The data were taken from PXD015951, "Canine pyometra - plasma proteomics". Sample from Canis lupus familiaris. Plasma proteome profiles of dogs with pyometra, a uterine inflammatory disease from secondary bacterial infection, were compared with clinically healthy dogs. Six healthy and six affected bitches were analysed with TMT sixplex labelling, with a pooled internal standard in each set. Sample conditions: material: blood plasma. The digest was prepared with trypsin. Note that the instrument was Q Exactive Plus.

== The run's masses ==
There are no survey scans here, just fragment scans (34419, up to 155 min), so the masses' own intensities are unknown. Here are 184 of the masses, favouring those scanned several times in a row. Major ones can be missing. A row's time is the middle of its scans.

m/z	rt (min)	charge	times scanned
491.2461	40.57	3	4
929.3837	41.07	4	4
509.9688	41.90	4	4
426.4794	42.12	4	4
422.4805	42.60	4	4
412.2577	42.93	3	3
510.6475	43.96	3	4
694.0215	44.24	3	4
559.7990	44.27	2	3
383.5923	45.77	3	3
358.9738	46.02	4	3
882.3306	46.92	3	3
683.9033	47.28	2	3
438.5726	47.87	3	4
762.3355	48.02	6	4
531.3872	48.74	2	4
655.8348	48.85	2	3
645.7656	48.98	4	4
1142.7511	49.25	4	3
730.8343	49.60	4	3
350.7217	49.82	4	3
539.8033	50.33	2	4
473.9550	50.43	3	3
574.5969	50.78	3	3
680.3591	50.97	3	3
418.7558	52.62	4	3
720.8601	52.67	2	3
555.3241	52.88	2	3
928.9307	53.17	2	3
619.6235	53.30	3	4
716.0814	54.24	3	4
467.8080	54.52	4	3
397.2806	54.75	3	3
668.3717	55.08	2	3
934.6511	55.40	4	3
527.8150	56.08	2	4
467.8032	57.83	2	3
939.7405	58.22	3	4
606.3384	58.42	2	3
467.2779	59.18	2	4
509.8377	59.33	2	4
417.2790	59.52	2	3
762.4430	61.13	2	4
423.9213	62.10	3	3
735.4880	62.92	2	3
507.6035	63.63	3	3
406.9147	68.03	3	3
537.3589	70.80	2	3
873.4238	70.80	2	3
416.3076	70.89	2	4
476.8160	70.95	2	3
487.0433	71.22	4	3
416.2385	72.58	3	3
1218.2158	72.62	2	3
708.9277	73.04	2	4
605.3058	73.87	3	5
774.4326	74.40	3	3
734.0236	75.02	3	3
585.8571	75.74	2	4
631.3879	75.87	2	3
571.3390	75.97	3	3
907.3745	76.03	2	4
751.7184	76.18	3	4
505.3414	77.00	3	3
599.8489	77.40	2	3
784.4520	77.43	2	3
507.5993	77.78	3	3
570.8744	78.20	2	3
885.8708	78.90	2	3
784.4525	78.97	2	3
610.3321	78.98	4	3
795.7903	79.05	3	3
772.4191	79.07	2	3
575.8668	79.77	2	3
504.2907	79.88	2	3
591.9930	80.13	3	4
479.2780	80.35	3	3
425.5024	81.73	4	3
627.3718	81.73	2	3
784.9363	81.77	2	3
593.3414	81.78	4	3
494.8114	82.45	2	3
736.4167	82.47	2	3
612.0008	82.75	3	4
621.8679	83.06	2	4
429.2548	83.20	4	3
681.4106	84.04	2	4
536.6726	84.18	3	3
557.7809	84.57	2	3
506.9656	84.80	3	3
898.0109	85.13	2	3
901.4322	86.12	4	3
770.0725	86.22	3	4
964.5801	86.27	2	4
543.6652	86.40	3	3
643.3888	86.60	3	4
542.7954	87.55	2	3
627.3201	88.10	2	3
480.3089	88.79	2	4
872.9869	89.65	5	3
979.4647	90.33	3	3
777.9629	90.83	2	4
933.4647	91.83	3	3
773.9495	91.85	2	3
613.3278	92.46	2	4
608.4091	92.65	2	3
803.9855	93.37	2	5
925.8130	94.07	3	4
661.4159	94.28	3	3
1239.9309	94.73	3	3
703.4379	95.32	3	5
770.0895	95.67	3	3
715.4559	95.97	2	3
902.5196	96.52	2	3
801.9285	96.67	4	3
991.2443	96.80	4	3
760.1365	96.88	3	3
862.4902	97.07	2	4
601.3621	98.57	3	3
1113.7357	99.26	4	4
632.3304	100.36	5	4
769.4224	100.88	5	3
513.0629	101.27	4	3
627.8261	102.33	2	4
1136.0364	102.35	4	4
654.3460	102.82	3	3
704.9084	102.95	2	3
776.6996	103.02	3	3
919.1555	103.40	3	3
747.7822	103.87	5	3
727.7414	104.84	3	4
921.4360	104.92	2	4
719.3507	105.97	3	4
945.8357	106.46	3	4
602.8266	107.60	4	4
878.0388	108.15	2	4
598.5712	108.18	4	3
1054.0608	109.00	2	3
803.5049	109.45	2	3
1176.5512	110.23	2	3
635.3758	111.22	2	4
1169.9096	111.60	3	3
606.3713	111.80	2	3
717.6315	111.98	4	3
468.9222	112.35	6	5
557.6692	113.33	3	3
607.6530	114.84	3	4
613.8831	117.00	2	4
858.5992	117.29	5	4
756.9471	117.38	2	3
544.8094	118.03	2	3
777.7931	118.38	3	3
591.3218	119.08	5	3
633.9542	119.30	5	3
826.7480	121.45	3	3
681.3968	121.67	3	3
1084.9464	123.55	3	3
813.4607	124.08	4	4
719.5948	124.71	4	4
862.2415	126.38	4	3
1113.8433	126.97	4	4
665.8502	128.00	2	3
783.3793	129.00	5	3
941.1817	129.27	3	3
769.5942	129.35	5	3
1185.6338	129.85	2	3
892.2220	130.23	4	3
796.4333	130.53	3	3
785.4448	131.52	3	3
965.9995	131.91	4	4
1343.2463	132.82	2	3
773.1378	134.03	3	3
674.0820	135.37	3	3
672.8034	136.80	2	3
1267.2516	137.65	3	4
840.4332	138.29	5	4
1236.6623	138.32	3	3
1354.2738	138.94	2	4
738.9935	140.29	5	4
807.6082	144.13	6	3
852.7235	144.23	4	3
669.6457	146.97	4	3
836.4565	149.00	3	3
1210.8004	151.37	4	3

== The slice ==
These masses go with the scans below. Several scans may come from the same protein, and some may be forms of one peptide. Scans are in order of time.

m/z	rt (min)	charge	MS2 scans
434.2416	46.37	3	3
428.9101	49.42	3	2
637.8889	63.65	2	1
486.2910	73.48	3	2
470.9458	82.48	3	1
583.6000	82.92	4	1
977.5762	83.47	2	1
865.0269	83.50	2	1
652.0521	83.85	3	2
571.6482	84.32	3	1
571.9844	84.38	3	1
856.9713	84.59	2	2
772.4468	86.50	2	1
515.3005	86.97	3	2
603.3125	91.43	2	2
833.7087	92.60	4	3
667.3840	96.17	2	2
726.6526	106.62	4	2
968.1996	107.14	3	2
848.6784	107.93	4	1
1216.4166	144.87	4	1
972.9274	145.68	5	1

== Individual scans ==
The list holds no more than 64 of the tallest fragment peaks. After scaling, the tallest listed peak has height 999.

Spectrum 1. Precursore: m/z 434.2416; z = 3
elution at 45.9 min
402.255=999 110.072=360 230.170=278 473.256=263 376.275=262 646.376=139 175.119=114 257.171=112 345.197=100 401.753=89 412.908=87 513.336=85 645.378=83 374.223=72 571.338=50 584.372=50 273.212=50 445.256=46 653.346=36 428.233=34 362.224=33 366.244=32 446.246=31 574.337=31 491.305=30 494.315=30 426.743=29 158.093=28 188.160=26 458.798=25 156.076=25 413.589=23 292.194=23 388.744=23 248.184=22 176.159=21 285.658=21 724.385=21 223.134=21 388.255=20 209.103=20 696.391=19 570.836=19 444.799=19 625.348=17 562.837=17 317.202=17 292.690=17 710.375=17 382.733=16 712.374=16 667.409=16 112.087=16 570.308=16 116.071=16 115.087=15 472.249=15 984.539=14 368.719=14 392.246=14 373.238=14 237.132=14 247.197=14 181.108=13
Assignment: (+229.16)-DQPM(+15.99)AHK(+229.16) (99%)
Protein: Pregnancy zone protein-like (LOC611458, A0A8C0NZB9)
Fragment assignments: 110.072 immonium H; 230.170 whole tag; 257.171 y2^2+; 292.690 y3^2+; 317.202 a1; 345.197 b1; 376.275 y1; 412.908 prec-CH4SO^3+; 428.233 prec-H2O^3+; 445.256 a2; 473.256 b2; 513.336 y2; 570.308 b3; 584.372 y3; 653.346 b4-CH4SO; 667.409 y4-CH4SO; 724.385 b5-CH4SO

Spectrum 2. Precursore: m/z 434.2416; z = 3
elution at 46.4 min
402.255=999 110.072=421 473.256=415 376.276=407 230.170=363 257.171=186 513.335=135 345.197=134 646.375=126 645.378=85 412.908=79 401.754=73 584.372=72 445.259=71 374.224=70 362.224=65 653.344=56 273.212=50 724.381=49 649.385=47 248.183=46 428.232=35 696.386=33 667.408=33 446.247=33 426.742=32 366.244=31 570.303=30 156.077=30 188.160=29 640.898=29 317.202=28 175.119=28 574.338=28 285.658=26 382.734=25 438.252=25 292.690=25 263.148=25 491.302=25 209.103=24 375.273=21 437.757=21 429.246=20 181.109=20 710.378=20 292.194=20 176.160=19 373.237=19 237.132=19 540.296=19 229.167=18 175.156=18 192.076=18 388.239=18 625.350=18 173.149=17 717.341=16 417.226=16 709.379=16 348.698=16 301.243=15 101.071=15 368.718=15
The same precursor as scan 1. Recurring here: that scan's b1, b2, b3, y1, y2, y2^2+, y3 and y3^2+.
Assignment: (+229.16)-DQPM(+15.99)AHK(+229.16) (99%)
Protein: Pregnancy zone protein-like (LOC611458, A0A8C0NZB9)
Fragment assignments: 101.071 immonium Q; 110.072 immonium H; 181.109 int. AH-CO; 209.103 int. AH; 230.170 whole tag; 257.171 y2^2+; 292.690 y3^2+; 317.202 a1; 345.197 b1; 376.276 y1; 412.908 prec-CH4SO^3+; 445.259 a2; 473.256 b2; 513.335 y2; 570.303 b3; 584.372 y3; 653.344 b4-CH4SO; 667.408 y4-CH4SO; 717.341 b4; 724.381 b5-CH4SO

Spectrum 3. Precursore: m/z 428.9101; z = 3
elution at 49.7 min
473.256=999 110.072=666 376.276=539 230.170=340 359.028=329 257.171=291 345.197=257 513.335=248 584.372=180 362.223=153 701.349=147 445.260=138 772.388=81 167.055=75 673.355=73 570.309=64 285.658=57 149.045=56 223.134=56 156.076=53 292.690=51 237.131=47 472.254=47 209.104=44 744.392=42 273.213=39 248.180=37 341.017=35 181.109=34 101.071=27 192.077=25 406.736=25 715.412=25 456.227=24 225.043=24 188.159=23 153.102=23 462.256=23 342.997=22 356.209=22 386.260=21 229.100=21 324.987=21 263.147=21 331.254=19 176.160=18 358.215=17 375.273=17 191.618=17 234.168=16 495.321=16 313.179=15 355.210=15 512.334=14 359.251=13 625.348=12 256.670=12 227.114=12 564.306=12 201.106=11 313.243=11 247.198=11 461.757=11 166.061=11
Relative to scan 1, the neutral mass is about 15.99 Da lighter. Recurring here: that scan's b1, b2, b3, y1, y2, y2^2+, y3 and y3^2+.
Assignment: (+229.16)-DQPMAHK(+229.16) (99%)
Protein: Pregnancy zone protein-like (LOC611458, A0A8C0NZB9)
Fragment assignments: 101.071 immonium Q; 110.072 immonium H; 181.109 int. AH-CO; 201.106 int. PM-CO; 209.104 int. AH; 229.100 int. PM; 230.170 whole tag; 257.171 y2^2+; 292.690 y3^2+; 345.197 b1; 359.251 y1-NH3; 376.276 y1; 406.736 y5^2+; 445.260 a2; 456.227 b2-NH3; 462.256 y6-NH3^2+; 473.256 b2; 495.321 y2-H2O; 513.335 y2; 570.309 b3; 584.372 y3; 673.355 a4; 701.349 b4; 715.412 y4; 744.392 a5; 772.388 b5

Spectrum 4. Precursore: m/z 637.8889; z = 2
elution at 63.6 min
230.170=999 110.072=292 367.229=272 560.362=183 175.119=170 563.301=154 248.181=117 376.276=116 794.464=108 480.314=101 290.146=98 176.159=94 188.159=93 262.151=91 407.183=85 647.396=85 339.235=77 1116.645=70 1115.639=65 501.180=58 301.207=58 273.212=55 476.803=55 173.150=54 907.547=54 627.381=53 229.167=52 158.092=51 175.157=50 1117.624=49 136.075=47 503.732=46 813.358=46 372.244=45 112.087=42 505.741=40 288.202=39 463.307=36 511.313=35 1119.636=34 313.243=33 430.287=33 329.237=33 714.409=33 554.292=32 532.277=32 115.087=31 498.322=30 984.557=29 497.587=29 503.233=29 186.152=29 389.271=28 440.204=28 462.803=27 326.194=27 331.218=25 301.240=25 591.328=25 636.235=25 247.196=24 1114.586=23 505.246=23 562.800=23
Assignment: (+229.16)-HIFSPSK(+229.16) picked at isotope +1 (99%)
Protein: Pregnancy zone protein-like (LOC611458, A0A8C0NZB9)
Fragment assignments: 110.072 immonium H; 230.170 whole tag; 339.235 a1; 367.229 b1; 376.276 y1; 463.307 y2; 480.314 b2; 560.362 y3; 627.381 b3; 647.396 y4; 714.409 b4; 794.464 y5; 907.547 y6

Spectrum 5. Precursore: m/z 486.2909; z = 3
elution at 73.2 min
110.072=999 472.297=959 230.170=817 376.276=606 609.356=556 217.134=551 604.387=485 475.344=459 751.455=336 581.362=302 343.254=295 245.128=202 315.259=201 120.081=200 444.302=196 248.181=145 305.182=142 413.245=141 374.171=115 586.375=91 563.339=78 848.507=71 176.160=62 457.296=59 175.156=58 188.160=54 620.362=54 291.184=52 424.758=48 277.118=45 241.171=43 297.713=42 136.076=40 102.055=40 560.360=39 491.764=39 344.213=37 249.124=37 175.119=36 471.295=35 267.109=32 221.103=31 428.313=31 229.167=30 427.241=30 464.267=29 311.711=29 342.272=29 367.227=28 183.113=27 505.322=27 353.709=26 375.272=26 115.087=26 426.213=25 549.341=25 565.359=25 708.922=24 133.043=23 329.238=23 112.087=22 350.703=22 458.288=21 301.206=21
Assignment: (+229.16)-IEHPFEVK(+229.16) (99%)
Protein: Pregnancy zone protein-like (LOC611458, A0A8C0NZB9)
Fragment assignments: 102.055 immonium E; 110.072 immonium H; 120.081 immonium F; 217.134 int. PF-CO; 230.170 whole tag; 245.128 int. PF; 249.124 int. FE-CO; 267.109 int. EH; 277.118 int. FE; 305.182 b3^2+; 315.259 a1; 343.254 b1; 353.709 b4^2+; 367.227 y4-H2O^2+; 374.171 int. PFE; 376.276 y1; 424.758 y5^2+; 427.241 b5^2+; 444.302 a2; 472.297 b2; 475.344 y2; 491.764 b6^2+; 581.362 a3; 586.375 y3-H2O; 604.387 y3; 609.356 b3; 751.455 y4; 848.507 y5

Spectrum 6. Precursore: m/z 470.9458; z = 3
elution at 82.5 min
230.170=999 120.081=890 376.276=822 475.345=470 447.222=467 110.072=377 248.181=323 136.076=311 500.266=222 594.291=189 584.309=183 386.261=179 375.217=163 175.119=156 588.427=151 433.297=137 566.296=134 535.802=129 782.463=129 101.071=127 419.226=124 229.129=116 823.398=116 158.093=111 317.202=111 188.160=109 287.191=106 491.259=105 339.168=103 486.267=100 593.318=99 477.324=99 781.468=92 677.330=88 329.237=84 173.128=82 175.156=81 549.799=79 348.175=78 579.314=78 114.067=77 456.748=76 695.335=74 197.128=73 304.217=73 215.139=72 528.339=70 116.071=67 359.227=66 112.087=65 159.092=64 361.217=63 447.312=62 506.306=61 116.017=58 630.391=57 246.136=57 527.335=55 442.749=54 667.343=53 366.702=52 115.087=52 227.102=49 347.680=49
Assignment: (+229.16)-GC(+57.02)FTQLVK(+229.16) (99%)
Protein: Pregnancy zone protein-like (LOC611458, A0A8C0NZB9)
Fragment assignments: 101.071 immonium Q; 120.081 immonium F; 230.170 whole tag; 287.191 b1; 376.276 y1; 419.226 a2; 447.222 b2; 475.345 y2; 566.296 a3; 588.427 y3; 594.291 b3; 667.343 a4; 677.330 b4-H2O; 695.335 b4; 823.398 b5

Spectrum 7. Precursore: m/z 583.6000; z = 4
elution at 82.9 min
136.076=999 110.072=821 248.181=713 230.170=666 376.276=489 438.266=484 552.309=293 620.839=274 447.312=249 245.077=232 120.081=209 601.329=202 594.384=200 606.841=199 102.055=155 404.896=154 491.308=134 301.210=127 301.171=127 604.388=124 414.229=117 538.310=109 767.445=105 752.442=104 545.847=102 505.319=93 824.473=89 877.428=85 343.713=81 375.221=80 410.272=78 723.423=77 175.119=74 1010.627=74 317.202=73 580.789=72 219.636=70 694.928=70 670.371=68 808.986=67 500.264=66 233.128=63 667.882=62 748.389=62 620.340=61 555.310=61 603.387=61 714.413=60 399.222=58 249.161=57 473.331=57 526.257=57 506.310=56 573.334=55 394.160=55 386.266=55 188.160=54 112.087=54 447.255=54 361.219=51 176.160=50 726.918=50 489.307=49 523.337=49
Assignment: (+229.16)-AHYILN(+0.98)GQILK(+229.16)DEK(+229.16) picked at isotope +1 (90%)
Protein: Pregnancy zone protein-like (LOC611458, A0A8C0NZB9)
Fragment assignments: 102.055 immonium E; 110.072 immonium H; 136.076 immonium Y; 219.636 b2^2+; 230.170 whole tag; 245.077 int. DE; 301.171 b3^2+; 301.210 b1; 376.276 y1; 399.222 int. ILN(+0.98)G; 410.272 a2; 438.266 b2; 489.307 y4^2+; 505.319 y2; 545.847 y5^2+; 573.334 a3; 601.329 b3; 620.340 y3; 694.928 y8^2+; 714.413 b4; 752.442 y9^2+; 808.986 y10^2+

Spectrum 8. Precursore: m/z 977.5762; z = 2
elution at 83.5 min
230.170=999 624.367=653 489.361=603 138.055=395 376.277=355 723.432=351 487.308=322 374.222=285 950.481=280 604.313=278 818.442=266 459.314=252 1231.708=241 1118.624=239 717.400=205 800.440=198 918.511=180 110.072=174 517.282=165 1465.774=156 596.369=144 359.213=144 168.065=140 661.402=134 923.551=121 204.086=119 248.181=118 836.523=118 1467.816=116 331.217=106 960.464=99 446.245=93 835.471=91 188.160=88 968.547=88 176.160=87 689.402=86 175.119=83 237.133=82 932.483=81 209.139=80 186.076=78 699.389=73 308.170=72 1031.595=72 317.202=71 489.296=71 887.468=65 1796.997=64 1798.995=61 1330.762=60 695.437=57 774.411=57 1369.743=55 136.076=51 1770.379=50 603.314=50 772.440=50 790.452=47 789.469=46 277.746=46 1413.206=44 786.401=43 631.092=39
Assignment: (+229.16)-SGIHVLSIEQGDLK(+229.16) (99%)
Protein: Pregnancy zone protein-like (LOC611458, A0A8C0NZB9)
Fragment assignments: 110.072 immonium H; 209.139 int. HV-CO; 230.170 whole tag; 237.133 int. HV; 308.170 int. GIH; 317.202 b1; 374.222 b2; 376.277 y1; 459.314 a3; 487.308 b3; 489.361 y2; 596.369 a4; 624.367 b4; 661.402 y4; 695.437 a5; 723.432 b5; 772.440 y5-NH3; 789.469 y5; 836.523 b6; 918.511 y6; 923.551 b7; 1031.595 y7; 1118.624 y8; 1231.708 y9; 1330.762 y10; 1465.774 b12

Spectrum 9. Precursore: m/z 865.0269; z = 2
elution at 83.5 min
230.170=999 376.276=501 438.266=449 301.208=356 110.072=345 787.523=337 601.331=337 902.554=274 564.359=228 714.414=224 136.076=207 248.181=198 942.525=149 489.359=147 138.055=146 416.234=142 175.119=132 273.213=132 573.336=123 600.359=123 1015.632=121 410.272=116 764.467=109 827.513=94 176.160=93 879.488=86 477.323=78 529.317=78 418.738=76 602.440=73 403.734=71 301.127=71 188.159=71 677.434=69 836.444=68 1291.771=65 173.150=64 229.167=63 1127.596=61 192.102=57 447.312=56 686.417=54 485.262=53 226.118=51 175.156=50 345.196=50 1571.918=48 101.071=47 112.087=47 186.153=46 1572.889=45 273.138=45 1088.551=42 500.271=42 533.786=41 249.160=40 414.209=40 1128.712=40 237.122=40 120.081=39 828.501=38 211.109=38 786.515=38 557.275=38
Assignment: (+229.16)-AHYILN(+0.98)GQILK(+229.16) (99%)
Protein: Pregnancy zone protein-like (LOC611458, A0A8C0NZB9)
Fragment assignments: 101.071 immonium Q; 110.072 immonium H; 136.076 immonium Y; 230.170 whole tag; 273.213 a1; 301.127 int. HY; 301.208 b1; 376.276 y1; 410.272 a2; 438.266 b2; 489.359 y2; 500.271 b7^2+; 573.336 a3; 601.331 b3; 602.440 y3; 686.417 a4; 714.414 b4; 787.523 y5; 827.513 b5; 902.554 y6; 942.525 b6; 1015.632 y7; 1127.596 b8; 1128.712 y8; 1291.771 y9

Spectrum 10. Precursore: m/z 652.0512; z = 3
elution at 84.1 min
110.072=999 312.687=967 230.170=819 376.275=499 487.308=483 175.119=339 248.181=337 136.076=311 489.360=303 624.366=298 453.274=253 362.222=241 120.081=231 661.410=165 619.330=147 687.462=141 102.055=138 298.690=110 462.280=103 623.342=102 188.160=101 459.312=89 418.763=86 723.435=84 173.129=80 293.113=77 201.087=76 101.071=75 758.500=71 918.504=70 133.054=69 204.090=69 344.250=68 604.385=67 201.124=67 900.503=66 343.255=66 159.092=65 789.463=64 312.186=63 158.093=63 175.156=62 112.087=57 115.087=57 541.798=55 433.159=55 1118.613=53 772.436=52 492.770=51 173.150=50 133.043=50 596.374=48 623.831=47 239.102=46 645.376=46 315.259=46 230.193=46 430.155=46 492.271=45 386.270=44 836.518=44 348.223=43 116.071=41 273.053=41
Same neutral mass as scan 8, at another charge. Recurring here: scan 8's b5, b6, y1, y2, y4, y5, y6 and y8.
Assignment: (+229.16)-SGIHVLSIEQGDLK(+229.16) (99%)
Protein: Pregnancy zone protein-like (LOC611458, A0A8C0NZB9)
Fragment assignments: 101.071 immonium Q; 102.055 immonium E; 110.072 immonium H; 173.129 int. LS-CO; 201.124 int. LS; 230.170 whole tag; 312.687 b4^2+; 362.222 b5^2+; 376.275 y1; 418.763 b6^2+; 430.155 int. EQGD; 453.274 b7-H2O^2+; 459.312 a3; 462.280 b7^2+; 487.308 b3; 489.360 y2; 596.374 a4; 604.385 y3; 624.366 b4; 661.410 y4; 723.435 b5; 772.436 y5-NH3; 789.463 y5; 836.518 b6; 900.503 y6-H2O; 918.504 y6; 1118.613 y8

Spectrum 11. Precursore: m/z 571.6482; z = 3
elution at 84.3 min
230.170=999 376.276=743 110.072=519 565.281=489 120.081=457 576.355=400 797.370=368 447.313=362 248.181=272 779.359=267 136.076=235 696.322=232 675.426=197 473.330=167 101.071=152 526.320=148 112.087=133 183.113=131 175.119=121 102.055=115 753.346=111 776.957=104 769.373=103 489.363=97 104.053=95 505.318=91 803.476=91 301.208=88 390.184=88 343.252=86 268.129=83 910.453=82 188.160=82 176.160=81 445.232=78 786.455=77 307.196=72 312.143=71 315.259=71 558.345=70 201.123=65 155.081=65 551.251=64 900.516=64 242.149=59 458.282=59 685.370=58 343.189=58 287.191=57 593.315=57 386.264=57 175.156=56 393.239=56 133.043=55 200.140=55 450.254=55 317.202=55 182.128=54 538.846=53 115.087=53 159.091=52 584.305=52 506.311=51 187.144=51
Assignment: (+229.16)-GYDMTIQVEAK(+229.16) (99%)
Protein: Pregnancy zone protein-like (LOC611458, A0A8C0NZB9)
Fragment assignments: 101.071 immonium Q; 102.055 immonium E; 104.053 immonium M; 136.076 immonium Y; 230.170 whole tag; 242.149 int. IQ; 287.191 b1; 376.276 y1; 393.239 y5-H2O^2+; 447.313 y2; 450.254 b2; 558.345 y3-H2O; 565.281 b3; 576.355 y3; 675.426 y4; 696.322 b4; 769.373 a5; 779.359 b5-H2O; 786.455 y5-NH3; 797.370 b5; 803.476 y5; 910.453 b6

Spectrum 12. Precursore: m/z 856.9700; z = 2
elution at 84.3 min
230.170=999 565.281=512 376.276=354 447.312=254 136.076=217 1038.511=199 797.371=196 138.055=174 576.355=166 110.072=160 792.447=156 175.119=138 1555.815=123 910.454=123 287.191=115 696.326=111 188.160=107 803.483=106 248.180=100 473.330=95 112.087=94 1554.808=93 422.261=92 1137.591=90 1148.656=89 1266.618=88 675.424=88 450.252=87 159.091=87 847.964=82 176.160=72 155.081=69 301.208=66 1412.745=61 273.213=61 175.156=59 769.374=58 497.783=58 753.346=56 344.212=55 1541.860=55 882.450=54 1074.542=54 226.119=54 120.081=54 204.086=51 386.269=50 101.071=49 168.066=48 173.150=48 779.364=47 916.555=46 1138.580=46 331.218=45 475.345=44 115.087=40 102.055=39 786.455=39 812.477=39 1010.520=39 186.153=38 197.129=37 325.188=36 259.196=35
The same neutral mass as scan 11, in a different charge state and at about the same time. Shared peaks include that scan's b4, b5, b6, y1, y2, y3, y4 and y5.
Assignment: (+229.16)-GYDMTIQVEAK(+229.16) (99%)
Protein: Pregnancy zone protein-like (LOC611458, A0A8C0NZB9)
Fragment assignments: 101.071 immonium Q; 102.055 immonium E; 136.076 immonium Y; 230.170 whole tag; 259.196 a1; 287.191 b1; 376.276 y1; 422.261 a2; 447.312 y2; 450.252 b2; 565.281 b3; 576.355 y3; 675.424 y4; 696.326 b4; 769.374 a5; 779.364 b5-H2O; 786.455 y5-NH3; 797.371 b5; 803.483 y5; 847.964 prec-H2O^2+; 910.454 b6; 1010.520 a7; 1038.511 b7; 1137.591 b8; 1148.656 y8; 1266.618 b9

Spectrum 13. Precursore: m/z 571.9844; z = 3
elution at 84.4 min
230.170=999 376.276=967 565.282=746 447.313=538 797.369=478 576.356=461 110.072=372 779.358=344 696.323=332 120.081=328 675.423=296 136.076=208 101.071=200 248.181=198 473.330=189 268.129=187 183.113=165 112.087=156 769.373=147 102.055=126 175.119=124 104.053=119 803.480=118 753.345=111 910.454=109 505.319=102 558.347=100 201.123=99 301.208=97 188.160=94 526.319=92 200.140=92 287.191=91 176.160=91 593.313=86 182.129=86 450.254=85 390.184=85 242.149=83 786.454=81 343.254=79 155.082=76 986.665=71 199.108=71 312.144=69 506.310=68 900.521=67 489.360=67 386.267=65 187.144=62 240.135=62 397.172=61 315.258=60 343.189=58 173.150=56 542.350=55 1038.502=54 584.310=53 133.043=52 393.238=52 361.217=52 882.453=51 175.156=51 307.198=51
Assignment: (+229.16)-GYDMTIQVEAK(+229.16) picked at isotope +1 (99%)
Protein: Pregnancy zone protein-like (LOC611458, A0A8C0NZB9)
Fragment assignments: 101.071 immonium Q; 102.055 immonium E; 104.053 immonium M; 136.076 immonium Y; 230.170 whole tag; 242.149 int. IQ; 287.191 b1; 376.276 y1; 393.238 y5-H2O^2+; 447.313 y2; 450.254 b2; 558.347 y3-H2O; 565.282 b3; 576.356 y3; 675.423 y4; 696.323 b4; 769.373 a5; 779.358 b5-H2O; 786.454 y5-NH3; 797.369 b5; 803.480 y5; 882.453 a6; 910.454 b6

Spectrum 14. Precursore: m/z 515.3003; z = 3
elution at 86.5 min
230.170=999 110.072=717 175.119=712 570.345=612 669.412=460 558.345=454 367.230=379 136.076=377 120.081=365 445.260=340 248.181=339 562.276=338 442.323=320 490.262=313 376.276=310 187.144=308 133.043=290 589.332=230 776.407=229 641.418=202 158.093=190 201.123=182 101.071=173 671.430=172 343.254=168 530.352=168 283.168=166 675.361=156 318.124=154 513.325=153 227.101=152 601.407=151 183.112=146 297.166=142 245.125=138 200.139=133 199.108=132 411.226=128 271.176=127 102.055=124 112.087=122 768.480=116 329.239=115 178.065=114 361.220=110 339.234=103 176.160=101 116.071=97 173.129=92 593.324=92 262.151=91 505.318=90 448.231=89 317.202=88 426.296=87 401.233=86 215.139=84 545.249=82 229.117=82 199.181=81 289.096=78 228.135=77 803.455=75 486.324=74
Assignment: (+229.16)-PVSGVVTINIC(+57.02)R (99%)
Protein: Pregnancy zone protein-like (LOC611458, A0A8C0NZB9)
Fragment assignments: 112.087 immonium R-NH3; 133.043 immonium C(cam); 158.093 y1-NH3; 175.119 y1; 230.170 whole tag; 318.124 y2-NH3; 448.231 y3; 513.325 b3; 545.249 y4-NH3; 562.276 y4; 570.345 b4; 641.418 a5; 669.412 b5; 675.361 y5; 768.480 b6; 776.407 y6

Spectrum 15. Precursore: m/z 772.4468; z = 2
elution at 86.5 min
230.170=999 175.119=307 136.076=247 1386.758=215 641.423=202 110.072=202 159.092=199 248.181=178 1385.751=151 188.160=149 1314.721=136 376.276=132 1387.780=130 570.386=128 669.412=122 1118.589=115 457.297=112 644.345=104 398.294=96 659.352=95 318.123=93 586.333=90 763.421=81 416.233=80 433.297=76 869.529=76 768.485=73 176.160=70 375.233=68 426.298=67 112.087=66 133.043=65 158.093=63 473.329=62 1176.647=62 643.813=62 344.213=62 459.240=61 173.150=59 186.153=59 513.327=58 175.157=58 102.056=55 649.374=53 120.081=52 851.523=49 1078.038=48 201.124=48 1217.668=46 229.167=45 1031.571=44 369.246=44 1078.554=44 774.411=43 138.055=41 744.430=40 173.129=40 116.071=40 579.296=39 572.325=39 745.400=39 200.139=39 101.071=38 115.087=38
The same neutral mass as scan 14, at another charge and at about the same time. Shared peaks include scan 14's b3, b5, b6 and y1.
Assignment: (+229.16)-PVSGVVTINIC(+57.02)R (99%)
Protein: Pregnancy zone protein-like (LOC611458, A0A8C0NZB9)
Fragment assignments: 112.087 immonium R-NH3; 133.043 immonium C(cam); 158.093 y1-NH3; 175.119 y1; 230.170 whole tag; 318.123 y2-NH3; 398.294 a2; 426.298 b2; 513.327 b3; 641.423 a5; 669.412 b5; 768.485 b6; 851.523 b7-H2O; 869.529 b7; 1031.571 y9; 1118.589 y10; 1217.668 y11

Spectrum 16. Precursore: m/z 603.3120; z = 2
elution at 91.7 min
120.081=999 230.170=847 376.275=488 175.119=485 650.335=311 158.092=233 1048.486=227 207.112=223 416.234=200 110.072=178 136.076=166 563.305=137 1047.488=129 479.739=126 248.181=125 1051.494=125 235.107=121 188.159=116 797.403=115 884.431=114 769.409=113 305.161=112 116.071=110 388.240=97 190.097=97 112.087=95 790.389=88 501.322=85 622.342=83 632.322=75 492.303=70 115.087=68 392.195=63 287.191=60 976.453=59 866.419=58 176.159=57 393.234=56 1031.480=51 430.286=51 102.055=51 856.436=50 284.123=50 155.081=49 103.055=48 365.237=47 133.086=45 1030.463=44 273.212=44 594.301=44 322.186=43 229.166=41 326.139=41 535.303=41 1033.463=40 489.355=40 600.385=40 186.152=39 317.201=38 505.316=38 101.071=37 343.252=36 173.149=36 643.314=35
Assignment: (+229.16)-GEFSFSFR (99%)
Protein: Pregnancy zone protein-like (LOC611458, A0A8C0NZB9)
Fragment assignments: 102.055 immonium E; 112.087 immonium R-NH3; 120.081 immonium F; 158.092 y1-NH3; 175.119 y1; 207.112 int. FS-CO; 230.170 whole tag; 235.107 int. FS; 287.191 b1; 305.161 y2-NH3; 322.186 y2; 388.240 a2; 392.195 y3-NH3; 416.234 b2; 535.303 a3; 563.305 b3; 594.301 prec-H2O^2+; 622.342 a4; 632.322 b4-H2O; 643.314 y5; 650.335 b4; 769.409 a5; 790.389 y6; 797.403 b5; 856.436 a6; 866.419 b6-H2O; 884.431 b6

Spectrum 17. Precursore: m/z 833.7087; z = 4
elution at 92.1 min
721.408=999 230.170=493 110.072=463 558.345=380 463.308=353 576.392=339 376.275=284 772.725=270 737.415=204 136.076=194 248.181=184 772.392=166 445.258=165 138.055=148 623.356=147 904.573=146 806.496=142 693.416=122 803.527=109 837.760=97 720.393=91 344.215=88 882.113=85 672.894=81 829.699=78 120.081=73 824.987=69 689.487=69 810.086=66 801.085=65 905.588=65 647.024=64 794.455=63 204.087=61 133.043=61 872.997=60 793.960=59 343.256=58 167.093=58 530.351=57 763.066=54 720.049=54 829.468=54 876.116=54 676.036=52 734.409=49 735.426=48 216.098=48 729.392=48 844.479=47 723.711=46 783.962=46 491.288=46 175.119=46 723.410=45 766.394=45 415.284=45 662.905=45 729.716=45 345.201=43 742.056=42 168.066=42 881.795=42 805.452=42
Assignment: (+229.16)-IK(+229.16)EEGTEVELTGHGSC(+57.02)EITNILSK(+229.16) (99%)
Protein: Pregnancy zone protein-like (LOC611458, A0A8C0NZB9)
Fragment assignments: 110.072 immonium H; 133.043 immonium C(cam); 230.170 whole tag; 343.256 b1; 376.275 y1; 415.284 b3^2+; 463.308 y2; 576.392 y3; 623.356 b7^2+; 647.024 b14^3+; 672.894 b8^2+; 676.036 b15^3+; 689.487 y4; 737.415 b9^2+; 772.392 b17^3+; 772.725 b17^3+ iso1; 793.960 b10^2+; 794.455 b10^2+ iso1; 803.527 y5; 810.086 b18^3+; 844.479 b11^2+; 872.997 b12^2+; 881.795 b20^3+; 904.573 y6

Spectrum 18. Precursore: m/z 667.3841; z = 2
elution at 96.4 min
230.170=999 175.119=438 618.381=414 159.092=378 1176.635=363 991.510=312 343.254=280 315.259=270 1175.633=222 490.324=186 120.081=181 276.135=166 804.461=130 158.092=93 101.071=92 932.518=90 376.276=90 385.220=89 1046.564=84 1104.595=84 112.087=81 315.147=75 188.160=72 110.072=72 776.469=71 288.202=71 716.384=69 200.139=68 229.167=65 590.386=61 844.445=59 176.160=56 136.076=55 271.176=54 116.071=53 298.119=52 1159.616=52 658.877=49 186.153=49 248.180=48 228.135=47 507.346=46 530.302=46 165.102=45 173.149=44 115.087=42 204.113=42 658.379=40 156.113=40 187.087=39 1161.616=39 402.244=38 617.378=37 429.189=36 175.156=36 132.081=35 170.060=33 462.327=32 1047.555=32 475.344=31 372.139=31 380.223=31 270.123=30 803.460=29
Assignment: (+229.16)-IFQWQNLR (99%)
Protein: Pregnancy zone protein-like (LOC611458, A0A8C0NZB9)
Fragment assignments: 101.071 immonium Q; 112.087 immonium R-NH3; 120.081 immonium F; 158.092 y1-NH3; 159.092 immonium W; 175.119 y1; 200.139 int. NL-CO; 228.135 int. NL; 230.170 whole tag; 271.176 y2-NH3; 276.135 int. FQ; 288.202 y2; 315.147 int. QW; 315.259 a1; 343.254 b1; 385.220 y3-NH3; 402.244 y3; 429.189 int. WQN; 462.327 a2; 490.324 b2; 530.302 y4; 590.386 a3; 618.381 b3; 658.379 prec-H2O^2+; 658.877 prec-H2O^2+ iso1; 716.384 y5; 776.469 a4; 804.461 b4; 844.445 y6; 932.518 b5; 991.510 y7; 1046.564 b6

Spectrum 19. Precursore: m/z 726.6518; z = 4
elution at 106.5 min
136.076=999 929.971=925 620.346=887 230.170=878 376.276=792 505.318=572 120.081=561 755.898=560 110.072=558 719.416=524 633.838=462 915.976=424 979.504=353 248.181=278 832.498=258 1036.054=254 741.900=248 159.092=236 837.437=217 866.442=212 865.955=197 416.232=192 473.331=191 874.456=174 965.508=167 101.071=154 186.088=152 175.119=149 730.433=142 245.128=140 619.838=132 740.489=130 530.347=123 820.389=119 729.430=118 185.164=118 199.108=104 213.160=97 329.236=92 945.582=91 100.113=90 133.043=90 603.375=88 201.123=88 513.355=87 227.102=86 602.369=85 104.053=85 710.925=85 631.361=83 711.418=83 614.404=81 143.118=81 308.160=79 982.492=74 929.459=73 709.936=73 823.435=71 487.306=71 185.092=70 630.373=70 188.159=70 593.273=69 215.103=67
Assignment: (+229.16)-ADTYYRPGLPFYGQVLLVDEK(+229.16) picked at isotope +1 (99%)
Protein: Pregnancy zone protein-like (LOC611458, A0A8C0NZB9)
Fragment assignments: 101.071 immonium Q; 120.081 immonium F; 136.076 immonium Y; 185.164 int. VL-CO; 186.088 int. GQ; 213.160 int. VL; 215.103 int. VD; 230.170 whole tag; 245.128 int. PF; 376.276 y1; 416.232 b2; 487.306 y2-H2O; 505.318 y2; 593.273 int. PFYGQ; 620.346 y3; 633.838 b9^2+; 719.416 y4; 755.898 b11^2+; 832.498 y5; 837.437 b12^2+; 929.971 b14^2+; 945.582 y6; 979.504 b15^2+; 982.492 b6-NH3; 1036.054 b16^2+

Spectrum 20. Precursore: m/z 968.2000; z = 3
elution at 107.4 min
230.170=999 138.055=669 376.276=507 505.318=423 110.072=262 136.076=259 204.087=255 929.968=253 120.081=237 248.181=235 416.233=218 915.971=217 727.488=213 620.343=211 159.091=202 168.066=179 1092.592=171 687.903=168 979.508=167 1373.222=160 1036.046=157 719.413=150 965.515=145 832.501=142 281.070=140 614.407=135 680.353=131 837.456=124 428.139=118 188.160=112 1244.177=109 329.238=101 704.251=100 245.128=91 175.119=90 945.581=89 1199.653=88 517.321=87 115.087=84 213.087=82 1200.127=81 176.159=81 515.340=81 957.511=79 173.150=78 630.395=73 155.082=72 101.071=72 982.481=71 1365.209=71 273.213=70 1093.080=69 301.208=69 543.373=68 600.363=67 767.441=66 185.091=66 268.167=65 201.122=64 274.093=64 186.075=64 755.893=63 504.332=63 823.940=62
Assignment: (+229.16)-ADTYYRPGLPFYGQVLLVDEK(+229.16) (99%)
Protein: Pregnancy zone protein-like (LOC611458, A0A8C0NZB9)
Fragment assignments: 101.071 immonium Q; 120.081 immonium F; 136.076 immonium Y; 230.170 whole tag; 268.167 int. PGL; 273.213 a1; 301.208 b1; 376.276 y1; 416.233 b2; 505.318 y2; 620.343 y3; 680.353 b4; 687.903 y10-H2O^2+; 719.413 y4; 755.893 b11^2+; 832.501 y5; 929.968 b14^2+; 945.581 y6; 979.508 b15^2+; 982.481 b6-NH3; 1036.046 b16^2+; 1092.592 b17^2+; 1199.653 b19^2+; 1244.177 y19^2+

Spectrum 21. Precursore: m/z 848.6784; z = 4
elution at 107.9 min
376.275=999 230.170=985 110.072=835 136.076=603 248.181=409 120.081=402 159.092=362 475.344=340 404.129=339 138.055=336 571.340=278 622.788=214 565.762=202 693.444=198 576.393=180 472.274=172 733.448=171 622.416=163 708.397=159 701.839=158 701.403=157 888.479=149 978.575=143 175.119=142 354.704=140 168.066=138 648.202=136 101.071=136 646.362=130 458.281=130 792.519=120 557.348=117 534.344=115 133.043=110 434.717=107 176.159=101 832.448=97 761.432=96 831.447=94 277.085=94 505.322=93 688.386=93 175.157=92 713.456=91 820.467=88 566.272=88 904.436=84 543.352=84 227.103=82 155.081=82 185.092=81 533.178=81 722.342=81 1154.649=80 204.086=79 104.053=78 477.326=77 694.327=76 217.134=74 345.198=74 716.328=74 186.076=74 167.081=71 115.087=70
Assignment: (+229.16)-QNVHC(+57.02)FDNWWLEELHNQAQHTVK(+229.16) (99%)
Protein: Pregnancy zone protein-like (LOC611458, A0A8C0NZB9)
Fragment assignments: 101.071 immonium Q; 110.072 immonium H; 120.081 immonium F; 133.043 immonium C(cam); 159.092 immonium W; 230.170 whole tag; 354.704 b4^2+; 376.275 y1; 434.717 b5^2+; 472.274 b2; 475.344 y2; 543.352 a3; 565.762 b7^2+; 571.340 b3; 576.393 y3; 622.788 b8^2+; 646.362 y9^2+; 708.397 b4; 713.456 y4; 888.479 y13^2+; 1154.649 y8

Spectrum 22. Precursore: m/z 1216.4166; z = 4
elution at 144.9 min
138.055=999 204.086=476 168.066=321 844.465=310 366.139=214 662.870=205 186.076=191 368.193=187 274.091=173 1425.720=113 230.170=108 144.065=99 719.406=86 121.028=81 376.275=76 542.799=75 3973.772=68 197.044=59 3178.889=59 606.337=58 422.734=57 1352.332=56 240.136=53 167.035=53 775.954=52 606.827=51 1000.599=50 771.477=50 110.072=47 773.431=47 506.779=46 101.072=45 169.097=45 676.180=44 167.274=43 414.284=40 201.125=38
Assignment: (+229.16)-VESDIAPAAQLLIYAILPN(+0.98)GEIVADTEK(+229.16)LEIENC(+57.02)FANK(+229.16) picked at isotope +2 (45%) / (+229.16)-VESDIAPAAQLLIYAILPNGEIVADTEK(+229.16)LEIEN(+0.98)C(+57.02)FANK(+229.16) picked at isotope +2 (5%)
Protein: Pregnancy zone protein-like (LOC611458, A0A8C0NZB9), if the peptide is right
Fragment assignments under the best match: 101.072 immonium Q; 230.170 whole tag; 376.275 y1; 773.431 b5; 844.465 b6; 1425.720 y21^2+

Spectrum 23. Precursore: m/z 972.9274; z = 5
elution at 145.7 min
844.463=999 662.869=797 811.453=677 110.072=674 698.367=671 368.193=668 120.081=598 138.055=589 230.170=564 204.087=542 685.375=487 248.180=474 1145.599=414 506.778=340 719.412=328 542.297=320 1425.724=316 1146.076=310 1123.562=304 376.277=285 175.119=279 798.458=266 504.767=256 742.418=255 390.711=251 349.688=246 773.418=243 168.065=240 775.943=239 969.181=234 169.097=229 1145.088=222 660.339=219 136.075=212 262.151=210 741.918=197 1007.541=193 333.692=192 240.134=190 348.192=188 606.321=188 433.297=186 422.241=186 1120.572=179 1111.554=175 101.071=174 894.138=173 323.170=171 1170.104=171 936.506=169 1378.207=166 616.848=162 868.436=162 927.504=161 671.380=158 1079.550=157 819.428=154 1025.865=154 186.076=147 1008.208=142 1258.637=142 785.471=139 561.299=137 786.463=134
Assignment: (+229.16)-VESDIAPAAQLLIYAILPN(+0.98)GEIVADTEK(+229.16)LEIENC(+57.02)FANK(+229.16) (55%)
Protein: Pregnancy zone protein-like (LOC611458, A0A8C0NZB9), if the peptide is right
Fragment assignments: 101.071 immonium Q; 120.081 immonium F; 136.075 immonium Y; 230.170 whole tag; 240.134 int. APA; 348.192 int. IYA; 368.193 int. PAAQ; 376.277 y1; 660.339 b4; 685.375 y13^3+; 773.418 b5; 844.463 b6; 1111.554 y7; 1120.572 y15^2+; 1170.104 y16^2+; 1425.724 y21^2+

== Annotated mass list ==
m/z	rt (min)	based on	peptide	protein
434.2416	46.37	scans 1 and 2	(+229.16)-DQPM(+15.99)AHK(+229.16)	Pregnancy zone protein-like (A0A8C0NZB9)
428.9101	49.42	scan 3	(+229.16)-DQPMAHK(+229.16)	Pregnancy zone protein-like (A0A8C0NZB9)
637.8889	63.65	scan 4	(+229.16)-HIFSPSK(+229.16) picked at isotope +1	Pregnancy zone protein-like (A0A8C0NZB9)
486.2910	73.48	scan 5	(+229.16)-IEHPFEVK(+229.16)	Pregnancy zone protein-like (A0A8C0NZB9)
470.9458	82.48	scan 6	(+229.16)-GC(+57.02)FTQLVK(+229.16)	Pregnancy zone protein-like (A0A8C0NZB9)
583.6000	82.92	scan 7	(+229.16)-AHYILN(+0.98)GQILK(+229.16)DEK(+229.16) picked at isotope +1	Pregnancy zone protein-like (A0A8C0NZB9)
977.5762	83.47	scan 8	(+229.16)-SGIHVLSIEQGDLK(+229.16)	Pregnancy zone protein-like (A0A8C0NZB9)
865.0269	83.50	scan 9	(+229.16)-AHYILN(+0.98)GQILK(+229.16)	Pregnancy zone protein-like (A0A8C0NZB9)
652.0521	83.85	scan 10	(+229.16)-SGIHVLSIEQGDLK(+229.16)	Pregnancy zone protein-like (A0A8C0NZB9)
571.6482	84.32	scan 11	(+229.16)-GYDMTIQVEAK(+229.16)	Pregnancy zone protein-like (A0A8C0NZB9)
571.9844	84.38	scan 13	(+229.16)-GYDMTIQVEAK(+229.16) picked at isotope +1	Pregnancy zone protein-like (A0A8C0NZB9)
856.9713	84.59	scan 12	(+229.16)-GYDMTIQVEAK(+229.16)	Pregnancy zone protein-like (A0A8C0NZB9)
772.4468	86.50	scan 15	(+229.16)-PVSGVVTINIC(+57.02)R	Pregnancy zone protein-like (A0A8C0NZB9)
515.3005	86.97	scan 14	(+229.16)-PVSGVVTINIC(+57.02)R	Pregnancy zone protein-like (A0A8C0NZB9)
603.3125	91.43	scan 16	(+229.16)-GEFSFSFR	Pregnancy zone protein-like (A0A8C0NZB9)
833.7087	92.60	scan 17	(+229.16)-IK(+229.16)EEGTEVELTGHGSC(+57.02)EITNILSK(+229.16)	Pregnancy zone protein-like (A0A8C0NZB9)
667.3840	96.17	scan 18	(+229.16)-IFQWQNLR	Pregnancy zone protein-like (A0A8C0NZB9)
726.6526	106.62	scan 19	(+229.16)-ADTYYRPGLPFYGQVLLVDEK(+229.16) picked at isotope +1	Pregnancy zone protein-like (A0A8C0NZB9)
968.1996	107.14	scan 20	(+229.16)-ADTYYRPGLPFYGQVLLVDEK(+229.16)	Pregnancy zone protein-like (A0A8C0NZB9)
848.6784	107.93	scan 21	(+229.16)-QNVHC(+57.02)FDNWWLEELHNQAQHTVK(+229.16)	Pregnancy zone protein-like (A0A8C0NZB9)
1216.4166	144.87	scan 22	(+229.16)-VESDIAPAAQLLIYAILPN(+0.98)GEIVADTEK(+229.16)LEIENC(+57.02)FANK(+229.16) picked at isotope +2 (only a guess)	Pregnancy zone protein-like (A0A8C0NZB9), if the peptide is right
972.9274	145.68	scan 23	(+229.16)-VESDIAPAAQLLIYAILPN(+0.98)GEIVADTEK(+229.16)LEIENC(+57.02)FANK(+229.16) (uncertain)	Pregnancy zone protein-like (A0A8C0NZB9), if the peptide is right

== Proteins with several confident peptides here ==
- Scans 1, 2, 3, 4, 5, 6, 7, 8, 9, 10, 11, 12, 13, 14, 15, 16, 17, 18, 19, 20 and 21: 14 peptides of Pregnancy zone protein-like (LOC611458, A0A8C0NZB9). These scans cover residues 171-178, 211-218, 255-266, 295-302, 312-346, 352-379, 424-453, 475-488 and 505-526 of its 1478 residues. Scans 22 and 23 may belong here too.